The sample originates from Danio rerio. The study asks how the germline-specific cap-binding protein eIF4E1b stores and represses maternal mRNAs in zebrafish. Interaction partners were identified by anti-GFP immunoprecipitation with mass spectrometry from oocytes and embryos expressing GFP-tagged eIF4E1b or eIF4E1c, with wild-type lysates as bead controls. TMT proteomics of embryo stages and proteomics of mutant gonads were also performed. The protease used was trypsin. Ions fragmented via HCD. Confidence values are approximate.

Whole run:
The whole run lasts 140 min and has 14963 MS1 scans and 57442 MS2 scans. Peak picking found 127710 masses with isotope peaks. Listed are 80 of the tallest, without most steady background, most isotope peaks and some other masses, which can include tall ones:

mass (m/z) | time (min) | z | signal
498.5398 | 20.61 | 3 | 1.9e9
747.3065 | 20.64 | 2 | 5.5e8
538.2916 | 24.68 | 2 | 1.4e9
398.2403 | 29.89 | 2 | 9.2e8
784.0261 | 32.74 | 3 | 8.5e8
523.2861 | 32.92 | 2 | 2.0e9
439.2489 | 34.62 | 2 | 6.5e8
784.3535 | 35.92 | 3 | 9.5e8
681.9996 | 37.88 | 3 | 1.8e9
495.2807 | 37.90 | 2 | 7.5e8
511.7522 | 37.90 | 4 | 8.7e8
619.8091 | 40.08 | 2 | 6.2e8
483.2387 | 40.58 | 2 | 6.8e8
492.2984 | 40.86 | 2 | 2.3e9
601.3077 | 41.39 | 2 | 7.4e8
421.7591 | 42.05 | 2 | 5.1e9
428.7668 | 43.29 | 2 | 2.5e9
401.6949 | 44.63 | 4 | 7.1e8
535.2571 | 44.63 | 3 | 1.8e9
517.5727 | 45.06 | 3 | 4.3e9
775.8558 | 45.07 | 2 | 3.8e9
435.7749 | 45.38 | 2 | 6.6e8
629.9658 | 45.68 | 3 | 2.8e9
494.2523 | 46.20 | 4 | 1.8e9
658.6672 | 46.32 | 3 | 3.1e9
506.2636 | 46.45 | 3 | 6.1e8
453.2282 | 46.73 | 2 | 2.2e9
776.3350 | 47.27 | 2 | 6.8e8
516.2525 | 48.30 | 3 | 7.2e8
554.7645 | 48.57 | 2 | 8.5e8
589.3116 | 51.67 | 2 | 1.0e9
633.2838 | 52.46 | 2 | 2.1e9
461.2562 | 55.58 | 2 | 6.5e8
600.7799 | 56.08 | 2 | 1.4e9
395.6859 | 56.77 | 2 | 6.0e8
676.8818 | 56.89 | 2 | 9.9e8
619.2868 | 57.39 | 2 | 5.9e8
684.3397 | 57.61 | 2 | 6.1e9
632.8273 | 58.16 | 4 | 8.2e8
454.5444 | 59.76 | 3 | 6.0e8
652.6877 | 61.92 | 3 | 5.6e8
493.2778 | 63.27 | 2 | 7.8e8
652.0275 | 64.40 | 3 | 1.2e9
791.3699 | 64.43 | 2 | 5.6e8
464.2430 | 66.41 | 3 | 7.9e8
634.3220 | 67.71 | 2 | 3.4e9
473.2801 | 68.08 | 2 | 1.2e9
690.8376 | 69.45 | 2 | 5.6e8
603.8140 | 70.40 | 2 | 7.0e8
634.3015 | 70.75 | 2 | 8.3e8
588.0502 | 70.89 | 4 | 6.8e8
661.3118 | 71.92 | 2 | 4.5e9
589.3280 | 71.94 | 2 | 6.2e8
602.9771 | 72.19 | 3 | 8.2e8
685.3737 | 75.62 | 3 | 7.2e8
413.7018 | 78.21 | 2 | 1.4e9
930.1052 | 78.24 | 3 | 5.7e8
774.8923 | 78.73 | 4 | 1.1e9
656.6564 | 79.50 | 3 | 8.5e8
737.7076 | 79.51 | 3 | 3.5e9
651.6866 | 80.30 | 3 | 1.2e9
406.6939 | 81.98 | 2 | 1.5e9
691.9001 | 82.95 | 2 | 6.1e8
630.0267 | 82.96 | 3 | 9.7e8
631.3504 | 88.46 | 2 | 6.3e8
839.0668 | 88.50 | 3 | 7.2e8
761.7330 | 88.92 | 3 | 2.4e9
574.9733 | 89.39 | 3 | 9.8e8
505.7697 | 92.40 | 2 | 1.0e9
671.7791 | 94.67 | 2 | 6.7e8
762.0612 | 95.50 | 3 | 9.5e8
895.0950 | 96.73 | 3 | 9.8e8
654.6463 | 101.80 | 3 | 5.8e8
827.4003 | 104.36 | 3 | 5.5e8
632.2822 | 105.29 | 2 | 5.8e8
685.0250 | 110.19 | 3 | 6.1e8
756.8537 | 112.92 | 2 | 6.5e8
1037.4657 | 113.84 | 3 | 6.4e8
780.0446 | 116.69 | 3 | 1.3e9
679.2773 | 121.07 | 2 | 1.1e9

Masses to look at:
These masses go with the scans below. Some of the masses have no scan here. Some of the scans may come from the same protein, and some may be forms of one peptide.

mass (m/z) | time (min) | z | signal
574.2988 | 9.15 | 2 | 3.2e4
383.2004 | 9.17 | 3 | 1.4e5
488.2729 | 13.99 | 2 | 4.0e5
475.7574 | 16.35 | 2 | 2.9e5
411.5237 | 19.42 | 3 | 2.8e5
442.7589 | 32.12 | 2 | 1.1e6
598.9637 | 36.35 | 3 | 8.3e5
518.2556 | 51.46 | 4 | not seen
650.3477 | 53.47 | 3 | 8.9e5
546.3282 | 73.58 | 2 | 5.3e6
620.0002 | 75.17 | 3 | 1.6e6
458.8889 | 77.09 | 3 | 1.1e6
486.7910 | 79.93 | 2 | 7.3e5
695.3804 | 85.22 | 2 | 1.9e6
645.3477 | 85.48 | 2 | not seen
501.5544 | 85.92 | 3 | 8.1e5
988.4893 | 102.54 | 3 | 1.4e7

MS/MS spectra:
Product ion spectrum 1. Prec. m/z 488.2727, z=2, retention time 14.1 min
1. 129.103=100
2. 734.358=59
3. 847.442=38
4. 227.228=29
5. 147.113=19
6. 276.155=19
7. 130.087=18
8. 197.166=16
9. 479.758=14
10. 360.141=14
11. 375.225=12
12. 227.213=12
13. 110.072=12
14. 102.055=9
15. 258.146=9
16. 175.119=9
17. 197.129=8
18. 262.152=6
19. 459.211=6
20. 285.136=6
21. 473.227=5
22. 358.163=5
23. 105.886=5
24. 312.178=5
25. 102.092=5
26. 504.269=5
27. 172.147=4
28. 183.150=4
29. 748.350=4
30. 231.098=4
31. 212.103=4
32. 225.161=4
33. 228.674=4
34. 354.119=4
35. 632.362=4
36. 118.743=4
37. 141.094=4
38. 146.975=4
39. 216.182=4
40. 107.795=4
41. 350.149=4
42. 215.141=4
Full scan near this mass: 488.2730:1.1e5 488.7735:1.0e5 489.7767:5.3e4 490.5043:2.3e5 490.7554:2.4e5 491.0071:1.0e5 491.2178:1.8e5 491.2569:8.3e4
Leading candidate: KITEEVEK
P(correct): 0.95
Peak labels:
ion	m/z
y(1) +K	147.113
y(2) +E	276.155
y(3) +V	375.225
y(4) +E	504.269
y(6) +TE	734.358
y(7) +I	847.442
y(1)-H2O	129.103
y(1)-NH3	130.087
y(2)-H2O	258.146
b(2)-NH3	225.161
parent-NH3^2	479.758
int. EEV	358.163
int. TEE	360.141
int. TEEV	459.211
int. ITEE	473.227
Imm-E	102.055

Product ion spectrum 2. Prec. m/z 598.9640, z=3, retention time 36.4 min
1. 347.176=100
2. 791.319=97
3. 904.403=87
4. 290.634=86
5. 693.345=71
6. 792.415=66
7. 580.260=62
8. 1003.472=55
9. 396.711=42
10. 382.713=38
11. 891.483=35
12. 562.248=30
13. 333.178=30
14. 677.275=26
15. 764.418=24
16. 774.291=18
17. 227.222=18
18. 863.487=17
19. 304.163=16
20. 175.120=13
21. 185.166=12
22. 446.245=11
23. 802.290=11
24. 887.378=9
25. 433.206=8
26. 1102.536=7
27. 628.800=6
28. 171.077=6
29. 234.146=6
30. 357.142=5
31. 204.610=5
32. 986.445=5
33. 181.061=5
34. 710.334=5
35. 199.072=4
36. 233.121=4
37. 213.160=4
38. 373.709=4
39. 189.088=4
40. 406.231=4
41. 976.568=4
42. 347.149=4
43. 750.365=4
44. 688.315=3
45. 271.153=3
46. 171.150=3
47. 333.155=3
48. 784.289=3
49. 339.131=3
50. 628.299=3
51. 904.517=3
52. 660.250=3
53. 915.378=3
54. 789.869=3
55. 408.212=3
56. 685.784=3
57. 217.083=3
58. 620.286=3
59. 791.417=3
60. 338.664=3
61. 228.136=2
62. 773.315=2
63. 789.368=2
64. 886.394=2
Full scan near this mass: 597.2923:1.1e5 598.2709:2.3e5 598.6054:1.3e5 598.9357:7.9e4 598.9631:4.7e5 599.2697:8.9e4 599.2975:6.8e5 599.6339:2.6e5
Leading candidate: RNHGDLVVINDEEER
P(correct): 0.99
Peak labels:
ion	m/z
y(1) +R	175.120
y(2) +E	304.163
y(3) +E	433.206
y(4) +E	562.248
y(5) +D	677.275
y(6) +N	791.319
y(7) +I	904.403
y(8) +V	1003.472
y(9) +V	1102.536
b(2) +RN	271.153
b(3) +H	408.212
b(3)^2	204.610
b(4)^2 +G	233.121
b(5) +D	580.260
b(5)^2	290.634
b(6) +L	693.345
b(6)^2	347.176
b(7) +V	792.415
b(7)^2	396.711
b(8) +V	891.483
b(8)^2	446.245
y(5)-NH3	660.250
y(6)-H2O	773.315
y(6)-NH3	774.291
y(7)-H2O	886.394
y(7)-NH3	887.378
y(8)-NH3	986.445
b(6)-NH3^2	338.664
a(7)	764.418
a(8)	863.487
int. LV-CO	185.166
int. LV	213.160
int. IN	228.136

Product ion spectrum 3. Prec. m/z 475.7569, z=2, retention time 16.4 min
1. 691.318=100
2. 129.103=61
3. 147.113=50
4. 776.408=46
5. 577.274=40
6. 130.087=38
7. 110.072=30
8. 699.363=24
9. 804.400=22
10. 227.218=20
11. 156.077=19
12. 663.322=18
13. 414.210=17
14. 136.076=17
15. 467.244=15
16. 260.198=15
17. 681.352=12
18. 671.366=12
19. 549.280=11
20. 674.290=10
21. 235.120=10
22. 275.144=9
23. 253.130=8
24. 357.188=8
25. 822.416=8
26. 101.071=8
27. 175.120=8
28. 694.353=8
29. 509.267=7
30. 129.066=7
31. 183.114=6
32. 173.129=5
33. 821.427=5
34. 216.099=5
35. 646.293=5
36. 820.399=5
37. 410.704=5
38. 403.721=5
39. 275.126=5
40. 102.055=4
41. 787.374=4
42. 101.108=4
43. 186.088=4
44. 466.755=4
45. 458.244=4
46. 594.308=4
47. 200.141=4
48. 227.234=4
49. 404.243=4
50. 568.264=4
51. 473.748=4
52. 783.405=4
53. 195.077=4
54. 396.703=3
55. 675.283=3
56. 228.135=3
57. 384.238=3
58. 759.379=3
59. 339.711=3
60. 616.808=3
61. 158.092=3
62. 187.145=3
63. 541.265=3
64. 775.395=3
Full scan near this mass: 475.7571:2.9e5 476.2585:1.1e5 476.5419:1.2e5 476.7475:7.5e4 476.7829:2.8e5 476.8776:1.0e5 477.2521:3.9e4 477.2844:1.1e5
Leading candidate: RAEGYNLK
P(correct): 0.95
Peak labels:
ion	m/z
y(1) +K	147.113
y(2) +L	260.198
b(3) +RAE	357.188
b(4) +G	414.210
b(5) +Y	577.274
b(6) +N	691.318
b(7) +L	804.400
y(1)-H2O	129.103
y(1)-NH3	130.087
b(6)-NH3	674.290
b(7)-NH3	787.374
a(5)	549.280
a(6)	663.322
a(7)	776.408
parent-H2O^2	466.755
parent-NH3^2	467.244
int. NL-CO	200.141
int. NL	228.135
Imm-K	101.108
Imm-E	102.055
Imm-Y	136.076

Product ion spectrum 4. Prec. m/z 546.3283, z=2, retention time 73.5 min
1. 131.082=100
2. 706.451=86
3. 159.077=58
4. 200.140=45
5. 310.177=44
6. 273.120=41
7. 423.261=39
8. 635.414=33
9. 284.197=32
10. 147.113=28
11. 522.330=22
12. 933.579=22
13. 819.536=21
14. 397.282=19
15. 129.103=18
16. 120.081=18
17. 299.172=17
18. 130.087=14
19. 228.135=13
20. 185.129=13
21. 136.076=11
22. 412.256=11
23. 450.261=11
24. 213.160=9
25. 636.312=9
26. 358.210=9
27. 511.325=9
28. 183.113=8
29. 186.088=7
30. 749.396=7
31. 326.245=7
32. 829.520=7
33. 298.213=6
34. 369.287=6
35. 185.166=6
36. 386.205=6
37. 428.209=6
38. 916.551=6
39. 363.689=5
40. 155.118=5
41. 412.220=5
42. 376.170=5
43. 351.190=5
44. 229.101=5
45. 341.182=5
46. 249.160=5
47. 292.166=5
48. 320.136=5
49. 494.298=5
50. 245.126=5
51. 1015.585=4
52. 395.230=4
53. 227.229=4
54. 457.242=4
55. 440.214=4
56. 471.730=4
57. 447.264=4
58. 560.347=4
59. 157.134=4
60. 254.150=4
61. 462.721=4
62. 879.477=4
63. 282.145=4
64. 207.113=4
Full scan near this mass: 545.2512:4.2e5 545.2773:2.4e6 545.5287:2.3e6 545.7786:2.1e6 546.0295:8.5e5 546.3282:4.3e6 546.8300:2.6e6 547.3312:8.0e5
Leading candidate: no reliable match

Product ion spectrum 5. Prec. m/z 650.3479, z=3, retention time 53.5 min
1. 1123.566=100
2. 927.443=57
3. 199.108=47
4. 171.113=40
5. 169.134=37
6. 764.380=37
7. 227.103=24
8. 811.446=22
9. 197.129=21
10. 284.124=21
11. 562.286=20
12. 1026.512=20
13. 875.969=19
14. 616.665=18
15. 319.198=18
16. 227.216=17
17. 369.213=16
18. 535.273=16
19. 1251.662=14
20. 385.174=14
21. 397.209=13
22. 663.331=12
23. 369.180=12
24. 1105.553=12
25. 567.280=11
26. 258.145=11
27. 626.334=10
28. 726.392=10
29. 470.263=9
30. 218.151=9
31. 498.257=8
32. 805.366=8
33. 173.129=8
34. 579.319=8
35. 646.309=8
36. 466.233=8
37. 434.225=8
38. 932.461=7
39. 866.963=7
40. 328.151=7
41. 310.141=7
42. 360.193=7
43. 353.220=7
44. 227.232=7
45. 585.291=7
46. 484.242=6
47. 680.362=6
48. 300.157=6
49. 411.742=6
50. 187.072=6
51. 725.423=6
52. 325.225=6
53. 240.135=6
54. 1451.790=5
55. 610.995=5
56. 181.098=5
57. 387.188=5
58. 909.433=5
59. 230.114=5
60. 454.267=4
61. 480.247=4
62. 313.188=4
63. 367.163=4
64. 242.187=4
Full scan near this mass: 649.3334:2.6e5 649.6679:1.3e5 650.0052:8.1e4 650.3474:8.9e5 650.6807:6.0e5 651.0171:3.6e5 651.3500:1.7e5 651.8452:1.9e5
Leading candidate: TPEGISIKPVYTQTDTAK
P(correct): 0.99
Peak labels:
ion	m/z
y(2) +AK	218.151
y(3) +T	319.198
y(4) +D	434.225
y(5) +T	535.273
y(6) +Q	663.331
y(7) +T	764.380
y(8) +Y	927.443
y(9) +V	1026.512
y(10) +P	1123.566
y(10)^2	562.286
y(11) +K	1251.662
y(11)^2	626.334
y(13) +SI	1451.790
y(13)^2	726.392
y(15)^2 +GI	811.446
y(16)^2 +E	875.969
y(17)^3 +P	616.665
b(2) +TP	199.108
b(3) +E	328.151
b(4) +G	385.174
b(5) +I	498.257
b(6) +S	585.291
y(6)-NH3	646.309
y(8)-H2O	909.433
y(10)-H2O	1105.553
y(16)-H2O^2	866.963
b(2)-H2O	181.098
b(3)-H2O	310.141
b(4)-H2O	367.163
b(5)-H2O	480.247
b(6)-H2O	567.280
b(7)-H2O	680.362
a(2)	171.113
a(3)	300.157
a(5)	470.263
int. PV-CO	169.134
int. EG	187.072
int. PV	197.129
int. PE	227.103
int. TQ	230.114
int. GIS-H2O	240.135
int. IK	242.187
int. GIS	258.145
int. PEG	284.124
int. KPV	325.225
int. PVY	360.193
int. EGIS	387.188
int. PEGI	397.209
int. PEGIS	484.242

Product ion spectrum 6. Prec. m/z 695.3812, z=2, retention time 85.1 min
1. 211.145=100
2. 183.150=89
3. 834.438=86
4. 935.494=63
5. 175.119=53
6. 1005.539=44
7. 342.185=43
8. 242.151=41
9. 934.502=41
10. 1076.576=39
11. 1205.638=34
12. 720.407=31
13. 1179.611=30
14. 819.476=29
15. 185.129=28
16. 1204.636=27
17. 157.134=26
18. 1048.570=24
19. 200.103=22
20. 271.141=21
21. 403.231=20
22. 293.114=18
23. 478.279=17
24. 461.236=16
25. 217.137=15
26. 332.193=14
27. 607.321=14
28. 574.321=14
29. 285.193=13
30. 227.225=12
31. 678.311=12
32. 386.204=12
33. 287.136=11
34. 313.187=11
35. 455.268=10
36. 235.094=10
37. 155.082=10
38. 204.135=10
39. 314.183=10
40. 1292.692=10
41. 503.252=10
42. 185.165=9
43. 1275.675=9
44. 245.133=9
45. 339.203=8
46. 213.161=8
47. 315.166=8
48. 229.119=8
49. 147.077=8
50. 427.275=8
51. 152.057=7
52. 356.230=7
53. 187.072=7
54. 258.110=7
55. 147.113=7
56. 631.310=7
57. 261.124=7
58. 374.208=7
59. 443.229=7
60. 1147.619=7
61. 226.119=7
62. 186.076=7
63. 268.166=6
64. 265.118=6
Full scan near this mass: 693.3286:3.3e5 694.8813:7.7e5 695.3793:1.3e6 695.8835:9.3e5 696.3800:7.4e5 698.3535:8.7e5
Leading candidate: PLMLTPYLEQGK
P(correct): 0.90
Peak labels:
ion	m/z
y(1) +K	147.113
y(2) +G	204.135
y(3) +Q	332.193
y(4) +E	461.236
y(5) +L	574.321
y(7) +PY	834.438
y(8) +T	935.494
y(9) +L	1048.570
y(10) +M	1179.611
y(11) +L	1292.692
b(2) +PL	211.145
b(3) +M	342.185
b(4) +L	455.268
y(3)-H2O	314.183
y(3)-NH3	315.166
y(4)-H2O	443.229
y(11)-NH3	1275.675
a(2)	183.150
a(4)	427.275
int. LM-CO	217.137
int. LM	245.133
int. EQ	258.110
int. PY	261.124
int. PYL	374.208
int. PYLE	503.252
int. PYLEQ	631.310

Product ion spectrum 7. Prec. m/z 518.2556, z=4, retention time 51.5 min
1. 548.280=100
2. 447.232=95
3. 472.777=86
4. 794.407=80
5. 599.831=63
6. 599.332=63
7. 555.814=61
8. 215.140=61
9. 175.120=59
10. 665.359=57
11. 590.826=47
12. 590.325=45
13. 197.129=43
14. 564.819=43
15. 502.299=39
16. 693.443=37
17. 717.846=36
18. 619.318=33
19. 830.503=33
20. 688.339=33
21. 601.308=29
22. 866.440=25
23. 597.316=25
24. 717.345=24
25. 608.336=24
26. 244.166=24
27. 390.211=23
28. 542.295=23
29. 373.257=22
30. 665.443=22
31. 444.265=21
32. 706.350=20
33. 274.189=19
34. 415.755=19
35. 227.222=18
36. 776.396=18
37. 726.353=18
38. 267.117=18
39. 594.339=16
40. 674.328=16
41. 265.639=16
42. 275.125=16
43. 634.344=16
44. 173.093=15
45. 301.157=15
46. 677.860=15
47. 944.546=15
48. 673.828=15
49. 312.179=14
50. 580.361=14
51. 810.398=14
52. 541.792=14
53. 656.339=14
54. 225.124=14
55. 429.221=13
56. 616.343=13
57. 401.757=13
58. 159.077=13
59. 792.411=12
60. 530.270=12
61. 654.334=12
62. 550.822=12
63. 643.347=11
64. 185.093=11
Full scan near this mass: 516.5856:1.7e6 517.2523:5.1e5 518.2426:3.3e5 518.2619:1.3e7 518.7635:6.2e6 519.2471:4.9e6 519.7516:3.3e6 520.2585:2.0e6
Leading candidate: no peptide assigned

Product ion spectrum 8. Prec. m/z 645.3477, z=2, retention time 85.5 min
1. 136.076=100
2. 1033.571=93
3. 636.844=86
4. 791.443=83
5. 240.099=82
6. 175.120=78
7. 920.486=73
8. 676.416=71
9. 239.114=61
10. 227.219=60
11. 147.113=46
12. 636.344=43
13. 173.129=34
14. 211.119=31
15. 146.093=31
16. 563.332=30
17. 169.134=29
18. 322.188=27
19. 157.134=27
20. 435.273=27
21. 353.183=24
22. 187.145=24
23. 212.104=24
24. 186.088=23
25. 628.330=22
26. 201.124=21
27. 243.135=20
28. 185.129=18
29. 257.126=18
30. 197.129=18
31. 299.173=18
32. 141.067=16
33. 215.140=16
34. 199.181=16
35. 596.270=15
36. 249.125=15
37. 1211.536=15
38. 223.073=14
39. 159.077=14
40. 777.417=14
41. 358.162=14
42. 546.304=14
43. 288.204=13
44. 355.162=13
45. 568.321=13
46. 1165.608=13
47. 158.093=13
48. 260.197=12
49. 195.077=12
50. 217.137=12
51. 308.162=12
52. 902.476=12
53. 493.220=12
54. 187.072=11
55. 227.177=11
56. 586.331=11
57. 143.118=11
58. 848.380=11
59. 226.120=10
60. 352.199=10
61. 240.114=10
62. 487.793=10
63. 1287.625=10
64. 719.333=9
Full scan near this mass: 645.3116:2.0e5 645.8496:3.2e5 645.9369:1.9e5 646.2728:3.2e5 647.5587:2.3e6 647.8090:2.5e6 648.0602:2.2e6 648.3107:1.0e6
Leading candidate: QQLEDLQLFR
P(correct): 0.99
Peak labels:
ion	m/z
y(1) +R	175.120
y(2) +F	322.188
y(3) +L	435.273
y(4) +Q	563.332
y(5) +L	676.416
y(6) +D	791.443
y(7) +E	920.486
y(8) +L	1033.571
b(2) +QQ	257.126
y(1)-NH3	158.093
y(4)-NH3	546.304
y(7)-H2O	902.476
b(2)-H2O	239.114
b(2)-NH3	240.099
b(3)-H2O	352.199
b(3)-NH3	353.183
b(5)-H2O	596.270
parent-H2O^2	636.344
int. LE-CO	215.140
int. LE	243.135
int. LED	358.162

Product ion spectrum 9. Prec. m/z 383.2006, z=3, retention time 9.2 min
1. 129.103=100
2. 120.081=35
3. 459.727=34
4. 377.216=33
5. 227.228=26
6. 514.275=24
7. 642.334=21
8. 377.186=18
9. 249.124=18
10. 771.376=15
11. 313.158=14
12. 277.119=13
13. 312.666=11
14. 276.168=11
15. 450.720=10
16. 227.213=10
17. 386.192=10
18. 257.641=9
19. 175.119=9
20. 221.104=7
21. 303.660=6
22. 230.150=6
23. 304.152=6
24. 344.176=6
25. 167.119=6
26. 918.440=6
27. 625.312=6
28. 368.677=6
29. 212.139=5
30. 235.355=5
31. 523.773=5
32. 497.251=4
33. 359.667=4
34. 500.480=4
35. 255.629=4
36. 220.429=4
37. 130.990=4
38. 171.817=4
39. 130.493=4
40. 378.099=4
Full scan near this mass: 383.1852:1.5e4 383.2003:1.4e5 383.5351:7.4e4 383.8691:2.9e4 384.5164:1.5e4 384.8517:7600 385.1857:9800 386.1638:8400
Leading candidate: TKFEQHTTR
P(correct): 0.99
Peak labels:
ion	m/z
y(1) +R	175.119
y(2) +T	276.168
y(4) +HT	514.275
y(4)^2	257.641
y(5) +Q	642.334
y(7) +FE	918.440
y(7)^2	459.727
y(8)^2 +K	523.773
b(2) +TK	230.150
b(3) +F	377.216
b(6) +EQH	771.376
b(6)^2	386.192
y(4)-NH3	497.251
y(4)-NH3^2	249.124
y(5)-NH3	625.312
y(5)-H2O^2	312.666
y(5)-NH3^2	313.158
y(7)-H2O^2	450.720
b(2)-H2O	212.139
b(6)-H2O^2	377.186
int. FE	277.119
Imm-F	120.081

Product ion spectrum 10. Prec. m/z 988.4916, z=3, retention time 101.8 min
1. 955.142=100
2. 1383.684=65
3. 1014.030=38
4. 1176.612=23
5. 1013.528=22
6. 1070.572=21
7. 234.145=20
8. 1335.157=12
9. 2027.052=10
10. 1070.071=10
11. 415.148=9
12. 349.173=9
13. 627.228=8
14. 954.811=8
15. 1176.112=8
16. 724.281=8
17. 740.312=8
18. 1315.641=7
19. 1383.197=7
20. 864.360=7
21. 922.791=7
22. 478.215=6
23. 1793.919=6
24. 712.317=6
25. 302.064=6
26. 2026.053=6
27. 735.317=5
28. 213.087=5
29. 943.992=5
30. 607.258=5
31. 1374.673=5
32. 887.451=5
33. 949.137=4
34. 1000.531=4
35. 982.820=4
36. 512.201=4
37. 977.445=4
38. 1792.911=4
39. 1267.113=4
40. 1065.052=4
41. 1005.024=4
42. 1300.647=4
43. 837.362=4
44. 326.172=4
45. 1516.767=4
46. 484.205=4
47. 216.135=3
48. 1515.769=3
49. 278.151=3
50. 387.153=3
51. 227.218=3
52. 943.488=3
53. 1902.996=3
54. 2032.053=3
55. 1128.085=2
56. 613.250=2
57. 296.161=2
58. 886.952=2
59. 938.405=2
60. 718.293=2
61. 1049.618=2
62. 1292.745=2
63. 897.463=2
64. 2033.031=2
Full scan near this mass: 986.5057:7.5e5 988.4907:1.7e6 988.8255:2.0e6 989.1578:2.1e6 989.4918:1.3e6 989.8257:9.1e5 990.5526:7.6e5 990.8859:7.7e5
Leading candidate: unknown

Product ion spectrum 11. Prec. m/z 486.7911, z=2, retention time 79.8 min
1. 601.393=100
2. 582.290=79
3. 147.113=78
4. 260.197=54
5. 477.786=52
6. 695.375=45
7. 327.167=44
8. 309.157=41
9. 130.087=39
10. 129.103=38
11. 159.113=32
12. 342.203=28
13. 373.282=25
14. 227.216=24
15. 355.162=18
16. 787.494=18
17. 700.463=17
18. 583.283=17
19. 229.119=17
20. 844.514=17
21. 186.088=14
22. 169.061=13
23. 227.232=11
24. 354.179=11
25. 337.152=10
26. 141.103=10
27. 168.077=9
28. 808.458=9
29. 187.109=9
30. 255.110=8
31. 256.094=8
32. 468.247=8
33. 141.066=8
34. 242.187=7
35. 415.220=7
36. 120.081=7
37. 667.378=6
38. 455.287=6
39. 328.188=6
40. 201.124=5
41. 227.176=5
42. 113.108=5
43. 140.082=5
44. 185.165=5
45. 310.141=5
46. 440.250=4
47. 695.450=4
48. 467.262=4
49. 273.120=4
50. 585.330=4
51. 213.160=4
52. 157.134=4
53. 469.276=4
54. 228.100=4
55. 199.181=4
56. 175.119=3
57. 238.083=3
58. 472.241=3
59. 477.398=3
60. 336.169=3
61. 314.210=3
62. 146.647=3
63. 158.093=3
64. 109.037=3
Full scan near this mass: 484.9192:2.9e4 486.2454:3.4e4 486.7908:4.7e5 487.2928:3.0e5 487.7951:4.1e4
Leading candidate: QGSVLDILK
P(correct): 0.99
Peak labels:
ion	m/z
y(1) +K	147.113
y(2) +L	260.197
y(3) +I	373.282
y(5) +LD	601.393
y(6) +V	700.463
y(7) +S	787.494
y(8) +G	844.514
b(2) +QG	186.088
b(3) +S	273.120
y(1)-H2O	129.103
y(1)-NH3	130.087
y(2)-H2O	242.187
b(2)-H2O	168.077
b(2)-NH3	169.061
b(3)-H2O	255.110
b(3)-NH3	256.094
b(4)-H2O	354.179
b(4)-NH3	355.162
b(5)-H2O	467.262
b(5)-NH3	468.247
b(6)-H2O	582.290
b(7)-H2O	695.375
b(8)-H2O	808.458
a(2)	158.093
parent-H2O^2	477.786
int. SV-CO	159.113
int. VL-CO	185.165
int. SV	187.109
int. IL-CO	199.181
int. LD-CO	201.124
int. VL	213.160
int. IL	227.176
int. LD	229.119
int. VLD	328.188
int. LDI	342.203
int. SVLD	415.220
int. LDIL	455.287

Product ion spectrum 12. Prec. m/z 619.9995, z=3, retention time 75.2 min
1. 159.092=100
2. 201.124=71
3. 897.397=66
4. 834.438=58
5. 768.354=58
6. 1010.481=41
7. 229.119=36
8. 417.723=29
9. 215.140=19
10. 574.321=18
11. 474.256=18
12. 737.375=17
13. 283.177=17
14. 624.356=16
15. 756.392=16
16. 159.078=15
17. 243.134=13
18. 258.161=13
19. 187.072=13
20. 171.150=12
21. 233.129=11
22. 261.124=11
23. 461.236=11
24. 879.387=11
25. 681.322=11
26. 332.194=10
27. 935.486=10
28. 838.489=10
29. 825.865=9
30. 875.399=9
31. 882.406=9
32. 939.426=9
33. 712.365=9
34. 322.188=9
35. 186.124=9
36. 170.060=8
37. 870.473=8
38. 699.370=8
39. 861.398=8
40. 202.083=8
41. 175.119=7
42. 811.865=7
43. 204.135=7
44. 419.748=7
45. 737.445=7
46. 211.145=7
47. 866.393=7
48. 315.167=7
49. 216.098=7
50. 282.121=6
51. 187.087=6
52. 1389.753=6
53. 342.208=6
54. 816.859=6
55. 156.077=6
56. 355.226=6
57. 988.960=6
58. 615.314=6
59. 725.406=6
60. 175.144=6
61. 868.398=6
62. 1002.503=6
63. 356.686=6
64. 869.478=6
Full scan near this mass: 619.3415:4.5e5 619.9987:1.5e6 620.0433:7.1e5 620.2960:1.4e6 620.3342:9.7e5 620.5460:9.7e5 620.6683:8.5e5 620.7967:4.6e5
Against scan 6, the neutral mass is about 468.23 Da heavier. The peaks in common include that scan's y(2), y(3), y(4), y(5), y(7) and y(8).
Leading candidate: ADPGKPLMLTPYLEQGK
P(correct): 0.99
Peak labels:
ion	m/z
y(2) +GK	204.135
y(3) +Q	332.194
y(4) +E	461.236
y(5) +L	574.321
y(7) +PY	834.438
y(7)^2	417.723
y(8) +T	935.486
y(12)	1389.753
b(2) +AD	187.072
y(2)-H2O	186.124
y(3)-NH3	315.167
a(2)	159.078
int. PGK	283.177
int. PGKPLM	624.356

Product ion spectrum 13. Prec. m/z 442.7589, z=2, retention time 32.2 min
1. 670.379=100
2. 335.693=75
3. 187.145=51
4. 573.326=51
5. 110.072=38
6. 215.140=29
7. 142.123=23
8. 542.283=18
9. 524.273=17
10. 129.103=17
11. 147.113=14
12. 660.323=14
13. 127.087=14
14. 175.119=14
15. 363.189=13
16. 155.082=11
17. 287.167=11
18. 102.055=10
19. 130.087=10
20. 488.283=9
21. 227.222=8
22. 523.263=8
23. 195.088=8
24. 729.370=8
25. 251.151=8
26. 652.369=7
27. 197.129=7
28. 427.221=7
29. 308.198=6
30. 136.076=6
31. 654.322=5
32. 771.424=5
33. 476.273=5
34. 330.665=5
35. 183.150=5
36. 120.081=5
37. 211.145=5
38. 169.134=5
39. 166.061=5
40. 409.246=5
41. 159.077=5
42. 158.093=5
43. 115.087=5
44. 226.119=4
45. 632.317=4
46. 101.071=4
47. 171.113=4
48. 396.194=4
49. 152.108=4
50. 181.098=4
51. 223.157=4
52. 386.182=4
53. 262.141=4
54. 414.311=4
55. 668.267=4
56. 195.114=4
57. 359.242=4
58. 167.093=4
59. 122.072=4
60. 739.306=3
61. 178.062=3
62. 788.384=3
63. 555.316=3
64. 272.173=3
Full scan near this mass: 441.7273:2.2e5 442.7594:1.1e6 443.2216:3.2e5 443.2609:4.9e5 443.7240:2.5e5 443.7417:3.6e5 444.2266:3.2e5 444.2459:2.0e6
Leading candidate: ITPPITDK
P(correct): 0.99
Peak labels:
ion	m/z
y(1) +K	147.113
y(2) +D	262.141
y(3) +T	363.189
y(4) +I	476.273
y(5) +P	573.326
y(5)^2	287.167
y(6) +P	670.379
y(6)^2	335.693
y(7) +T	771.424
b(2) +IT	215.140
b(4) +PP	409.246
y(1)-H2O	129.103
y(1)-NH3	130.087
y(5)-H2O	555.316
y(6)-H2O	652.369
b(2)-H2O	197.129
a(2)	187.145
int. PI-CO	183.150
int. PP	195.114
int. PI	211.145
int. PPI	308.198
int. PITD	427.221
int. PPITD	524.273

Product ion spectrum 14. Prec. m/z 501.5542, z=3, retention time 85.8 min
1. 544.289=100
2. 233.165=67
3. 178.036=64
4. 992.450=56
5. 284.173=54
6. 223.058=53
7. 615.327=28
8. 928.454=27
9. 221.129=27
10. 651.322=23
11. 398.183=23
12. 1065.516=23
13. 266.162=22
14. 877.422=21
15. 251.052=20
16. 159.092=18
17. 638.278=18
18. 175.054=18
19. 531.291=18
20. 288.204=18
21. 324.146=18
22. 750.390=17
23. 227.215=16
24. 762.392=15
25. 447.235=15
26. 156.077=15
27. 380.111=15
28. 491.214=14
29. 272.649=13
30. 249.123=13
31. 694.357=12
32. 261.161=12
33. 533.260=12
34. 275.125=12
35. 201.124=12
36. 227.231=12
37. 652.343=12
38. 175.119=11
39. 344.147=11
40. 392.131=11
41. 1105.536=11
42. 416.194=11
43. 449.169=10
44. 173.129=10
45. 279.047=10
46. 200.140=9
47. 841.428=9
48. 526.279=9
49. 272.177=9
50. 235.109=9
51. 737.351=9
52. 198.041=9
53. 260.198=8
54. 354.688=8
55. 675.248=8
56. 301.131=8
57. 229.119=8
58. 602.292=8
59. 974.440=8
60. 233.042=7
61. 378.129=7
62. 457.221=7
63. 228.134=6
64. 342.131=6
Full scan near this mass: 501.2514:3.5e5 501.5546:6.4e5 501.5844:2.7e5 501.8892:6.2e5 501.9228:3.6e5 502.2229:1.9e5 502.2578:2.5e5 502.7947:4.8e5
Leading candidate: C[+45.9877]TFIDDFAPYHK
P(correct): 0.90
Peak labels:
ion	m/z
y(2) +HK	284.173
y(3) +Y	447.235
y(4) +P	544.289
y(4)^2	272.649
y(5) +A	615.327
y(6) +F	762.392
y(7) +D	877.422
y(8) +D	992.450
y(9) +I	1105.536
b(2) +C[+45.9877]T	251.052
y(2)-H2O	266.162
y(4)-H2O	526.279
y(8)-H2O	974.440
b(2)-H2O	233.042
b(3)-H2O	380.111
a(2)	223.058
int. IDD	344.147
int. DDF	378.129
int. PYH	398.183
int. DDFA	449.169
int. FIDD	491.214

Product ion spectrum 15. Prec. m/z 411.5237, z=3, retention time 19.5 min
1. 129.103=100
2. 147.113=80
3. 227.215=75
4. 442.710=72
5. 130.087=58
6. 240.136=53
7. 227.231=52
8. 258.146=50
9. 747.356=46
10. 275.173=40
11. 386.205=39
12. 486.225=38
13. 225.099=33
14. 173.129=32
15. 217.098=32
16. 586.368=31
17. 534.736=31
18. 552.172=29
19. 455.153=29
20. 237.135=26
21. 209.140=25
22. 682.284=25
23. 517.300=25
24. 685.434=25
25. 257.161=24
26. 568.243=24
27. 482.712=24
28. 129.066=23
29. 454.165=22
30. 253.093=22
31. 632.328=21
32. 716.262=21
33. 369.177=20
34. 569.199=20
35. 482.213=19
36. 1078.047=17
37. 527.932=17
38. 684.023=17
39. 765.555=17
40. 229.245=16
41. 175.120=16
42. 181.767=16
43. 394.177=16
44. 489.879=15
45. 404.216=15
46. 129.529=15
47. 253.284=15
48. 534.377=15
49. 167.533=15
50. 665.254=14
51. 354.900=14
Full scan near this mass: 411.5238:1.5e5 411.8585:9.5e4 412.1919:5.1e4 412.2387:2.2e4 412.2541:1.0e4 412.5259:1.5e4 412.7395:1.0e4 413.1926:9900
Leading candidate: FNSHDDIEQK
P(correct): 0.99
Peak labels:
ion	m/z
y(1) +K	147.113
y(2) +Q	275.173
y(3) +E	404.216
y(4) +I	517.300
y(5) +D	632.328
y(6) +D	747.356
y(7)^2 +H	442.710
y(8)^2 +S	486.225
b(6)	716.262
y(1)-H2O	129.103
y(1)-NH3	130.087
y(2)-H2O	257.161
y(2)-NH3	258.146
y(3)-H2O	386.205
y(9)-NH3^2	534.736
int. SHDD	455.153

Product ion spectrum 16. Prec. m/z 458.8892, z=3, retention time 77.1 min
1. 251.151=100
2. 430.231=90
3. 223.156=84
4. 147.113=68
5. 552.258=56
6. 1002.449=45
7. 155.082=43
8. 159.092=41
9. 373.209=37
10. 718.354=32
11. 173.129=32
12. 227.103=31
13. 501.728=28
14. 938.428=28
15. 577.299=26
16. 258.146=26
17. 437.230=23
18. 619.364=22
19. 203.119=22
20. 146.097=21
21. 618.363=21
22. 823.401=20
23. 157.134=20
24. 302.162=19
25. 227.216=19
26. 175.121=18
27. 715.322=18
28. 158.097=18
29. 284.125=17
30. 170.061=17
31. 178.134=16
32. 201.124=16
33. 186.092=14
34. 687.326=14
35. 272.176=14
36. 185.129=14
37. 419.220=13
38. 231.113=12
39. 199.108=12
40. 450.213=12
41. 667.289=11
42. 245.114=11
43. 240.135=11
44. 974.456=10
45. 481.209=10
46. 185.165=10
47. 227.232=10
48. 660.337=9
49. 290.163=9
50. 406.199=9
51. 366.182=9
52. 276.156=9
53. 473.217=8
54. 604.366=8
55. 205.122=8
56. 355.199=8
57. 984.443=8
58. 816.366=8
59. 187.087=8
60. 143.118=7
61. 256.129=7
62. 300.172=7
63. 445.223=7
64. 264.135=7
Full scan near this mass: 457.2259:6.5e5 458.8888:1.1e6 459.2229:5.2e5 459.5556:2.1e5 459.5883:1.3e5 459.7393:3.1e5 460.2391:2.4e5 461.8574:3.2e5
Leading candidate: HLWDYT[Dehydrated]FGPEK
P(correct): 0.90
Peak labels:
ion	m/z
y(1) +K	147.113
y(2) +E	276.156
y(3) +P	373.209
y(4) +G	430.231
y(5) +F	577.299
y(6) +T[Dehydrated]	660.337
y(7) +Y	823.401
y(8) +D	938.428
b(2) +HL	251.151
b(3) +W	437.230
b(4) +D	552.258
b(5) +Y	715.322
b(7)^2 +T[Dehydrated]F	473.217
b(8) +G	1002.449
b(8)^2	501.728
y(2)-H2O	258.146
y(3)-H2O	355.199
b(3)-H2O	419.220
b(8)-H2O	984.443
a(2)	223.156
a(5)	687.326
a(8)	974.456
int. GP	155.082
int. PE-CO	199.108
int. T[Dehydrated]F-CO	203.119
int. PE	227.103
int. T[Dehydrated]F	231.113
int. LW-CO	272.176
int. GPE	284.125
int. LW	300.172
Imm-W	159.092

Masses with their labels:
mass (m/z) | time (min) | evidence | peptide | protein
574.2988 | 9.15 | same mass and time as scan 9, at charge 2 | TKFEQHTTR | mfn2
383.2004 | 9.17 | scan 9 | TKFEQHTTR | mfn2
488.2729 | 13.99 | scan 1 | KITEEVEK | mfn2
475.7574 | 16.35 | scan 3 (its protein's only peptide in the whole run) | RAEGYNLK | ppp2r2d (rests on one peptide)
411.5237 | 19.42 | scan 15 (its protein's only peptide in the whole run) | FNSHDDIEQK | naf1 (rests on one peptide)
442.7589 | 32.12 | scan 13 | ITPPITDK | padi2
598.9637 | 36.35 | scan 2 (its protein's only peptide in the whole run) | RNHGDLVVINDEEER | mrc1b (rests on one peptide)
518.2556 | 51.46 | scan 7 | unknown | -
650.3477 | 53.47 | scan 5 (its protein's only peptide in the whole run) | TPEGISIKPVYTQTDTAK | mmut (rests on one peptide)
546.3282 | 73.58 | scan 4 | unknown | -
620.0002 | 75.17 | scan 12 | ADPGKPLMLTPYLEQGK | cpvl
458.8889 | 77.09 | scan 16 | HLWDYT[Dehydrated]FGPEK | actr2b (or a close relative)
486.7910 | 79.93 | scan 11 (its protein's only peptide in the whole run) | QGSVLDILK | nup153 (rests on one peptide)
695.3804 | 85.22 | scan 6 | PLMLTPYLEQGK | cpvl
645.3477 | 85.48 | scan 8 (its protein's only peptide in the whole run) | QQLEDLQLFR | pus7 (rests on one peptide)
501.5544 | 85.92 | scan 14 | C[+45.9877]TFIDDFAPYHK | padi2
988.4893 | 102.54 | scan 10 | unknown | -

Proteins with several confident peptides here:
- Scans 1 and 9: 2 peptides of Mitofusin-2 (mfn2, A0A8M2BJP0). These scans cover residues 356-364 and 421-428 of its 757 residues.
- Scans 6 and 12: 2 peptides of Probable serine carboxypeptidase CPVL (cpvl, Q7ZU43). These scans cover residues 41-57 of its 478 residues.
- Scans 13 and 14: 2 peptides of protein-arginine deiminase (padi2, A0A8M2BJD0). These scans cover residues 78-85 and 665-676 of its 701 residues.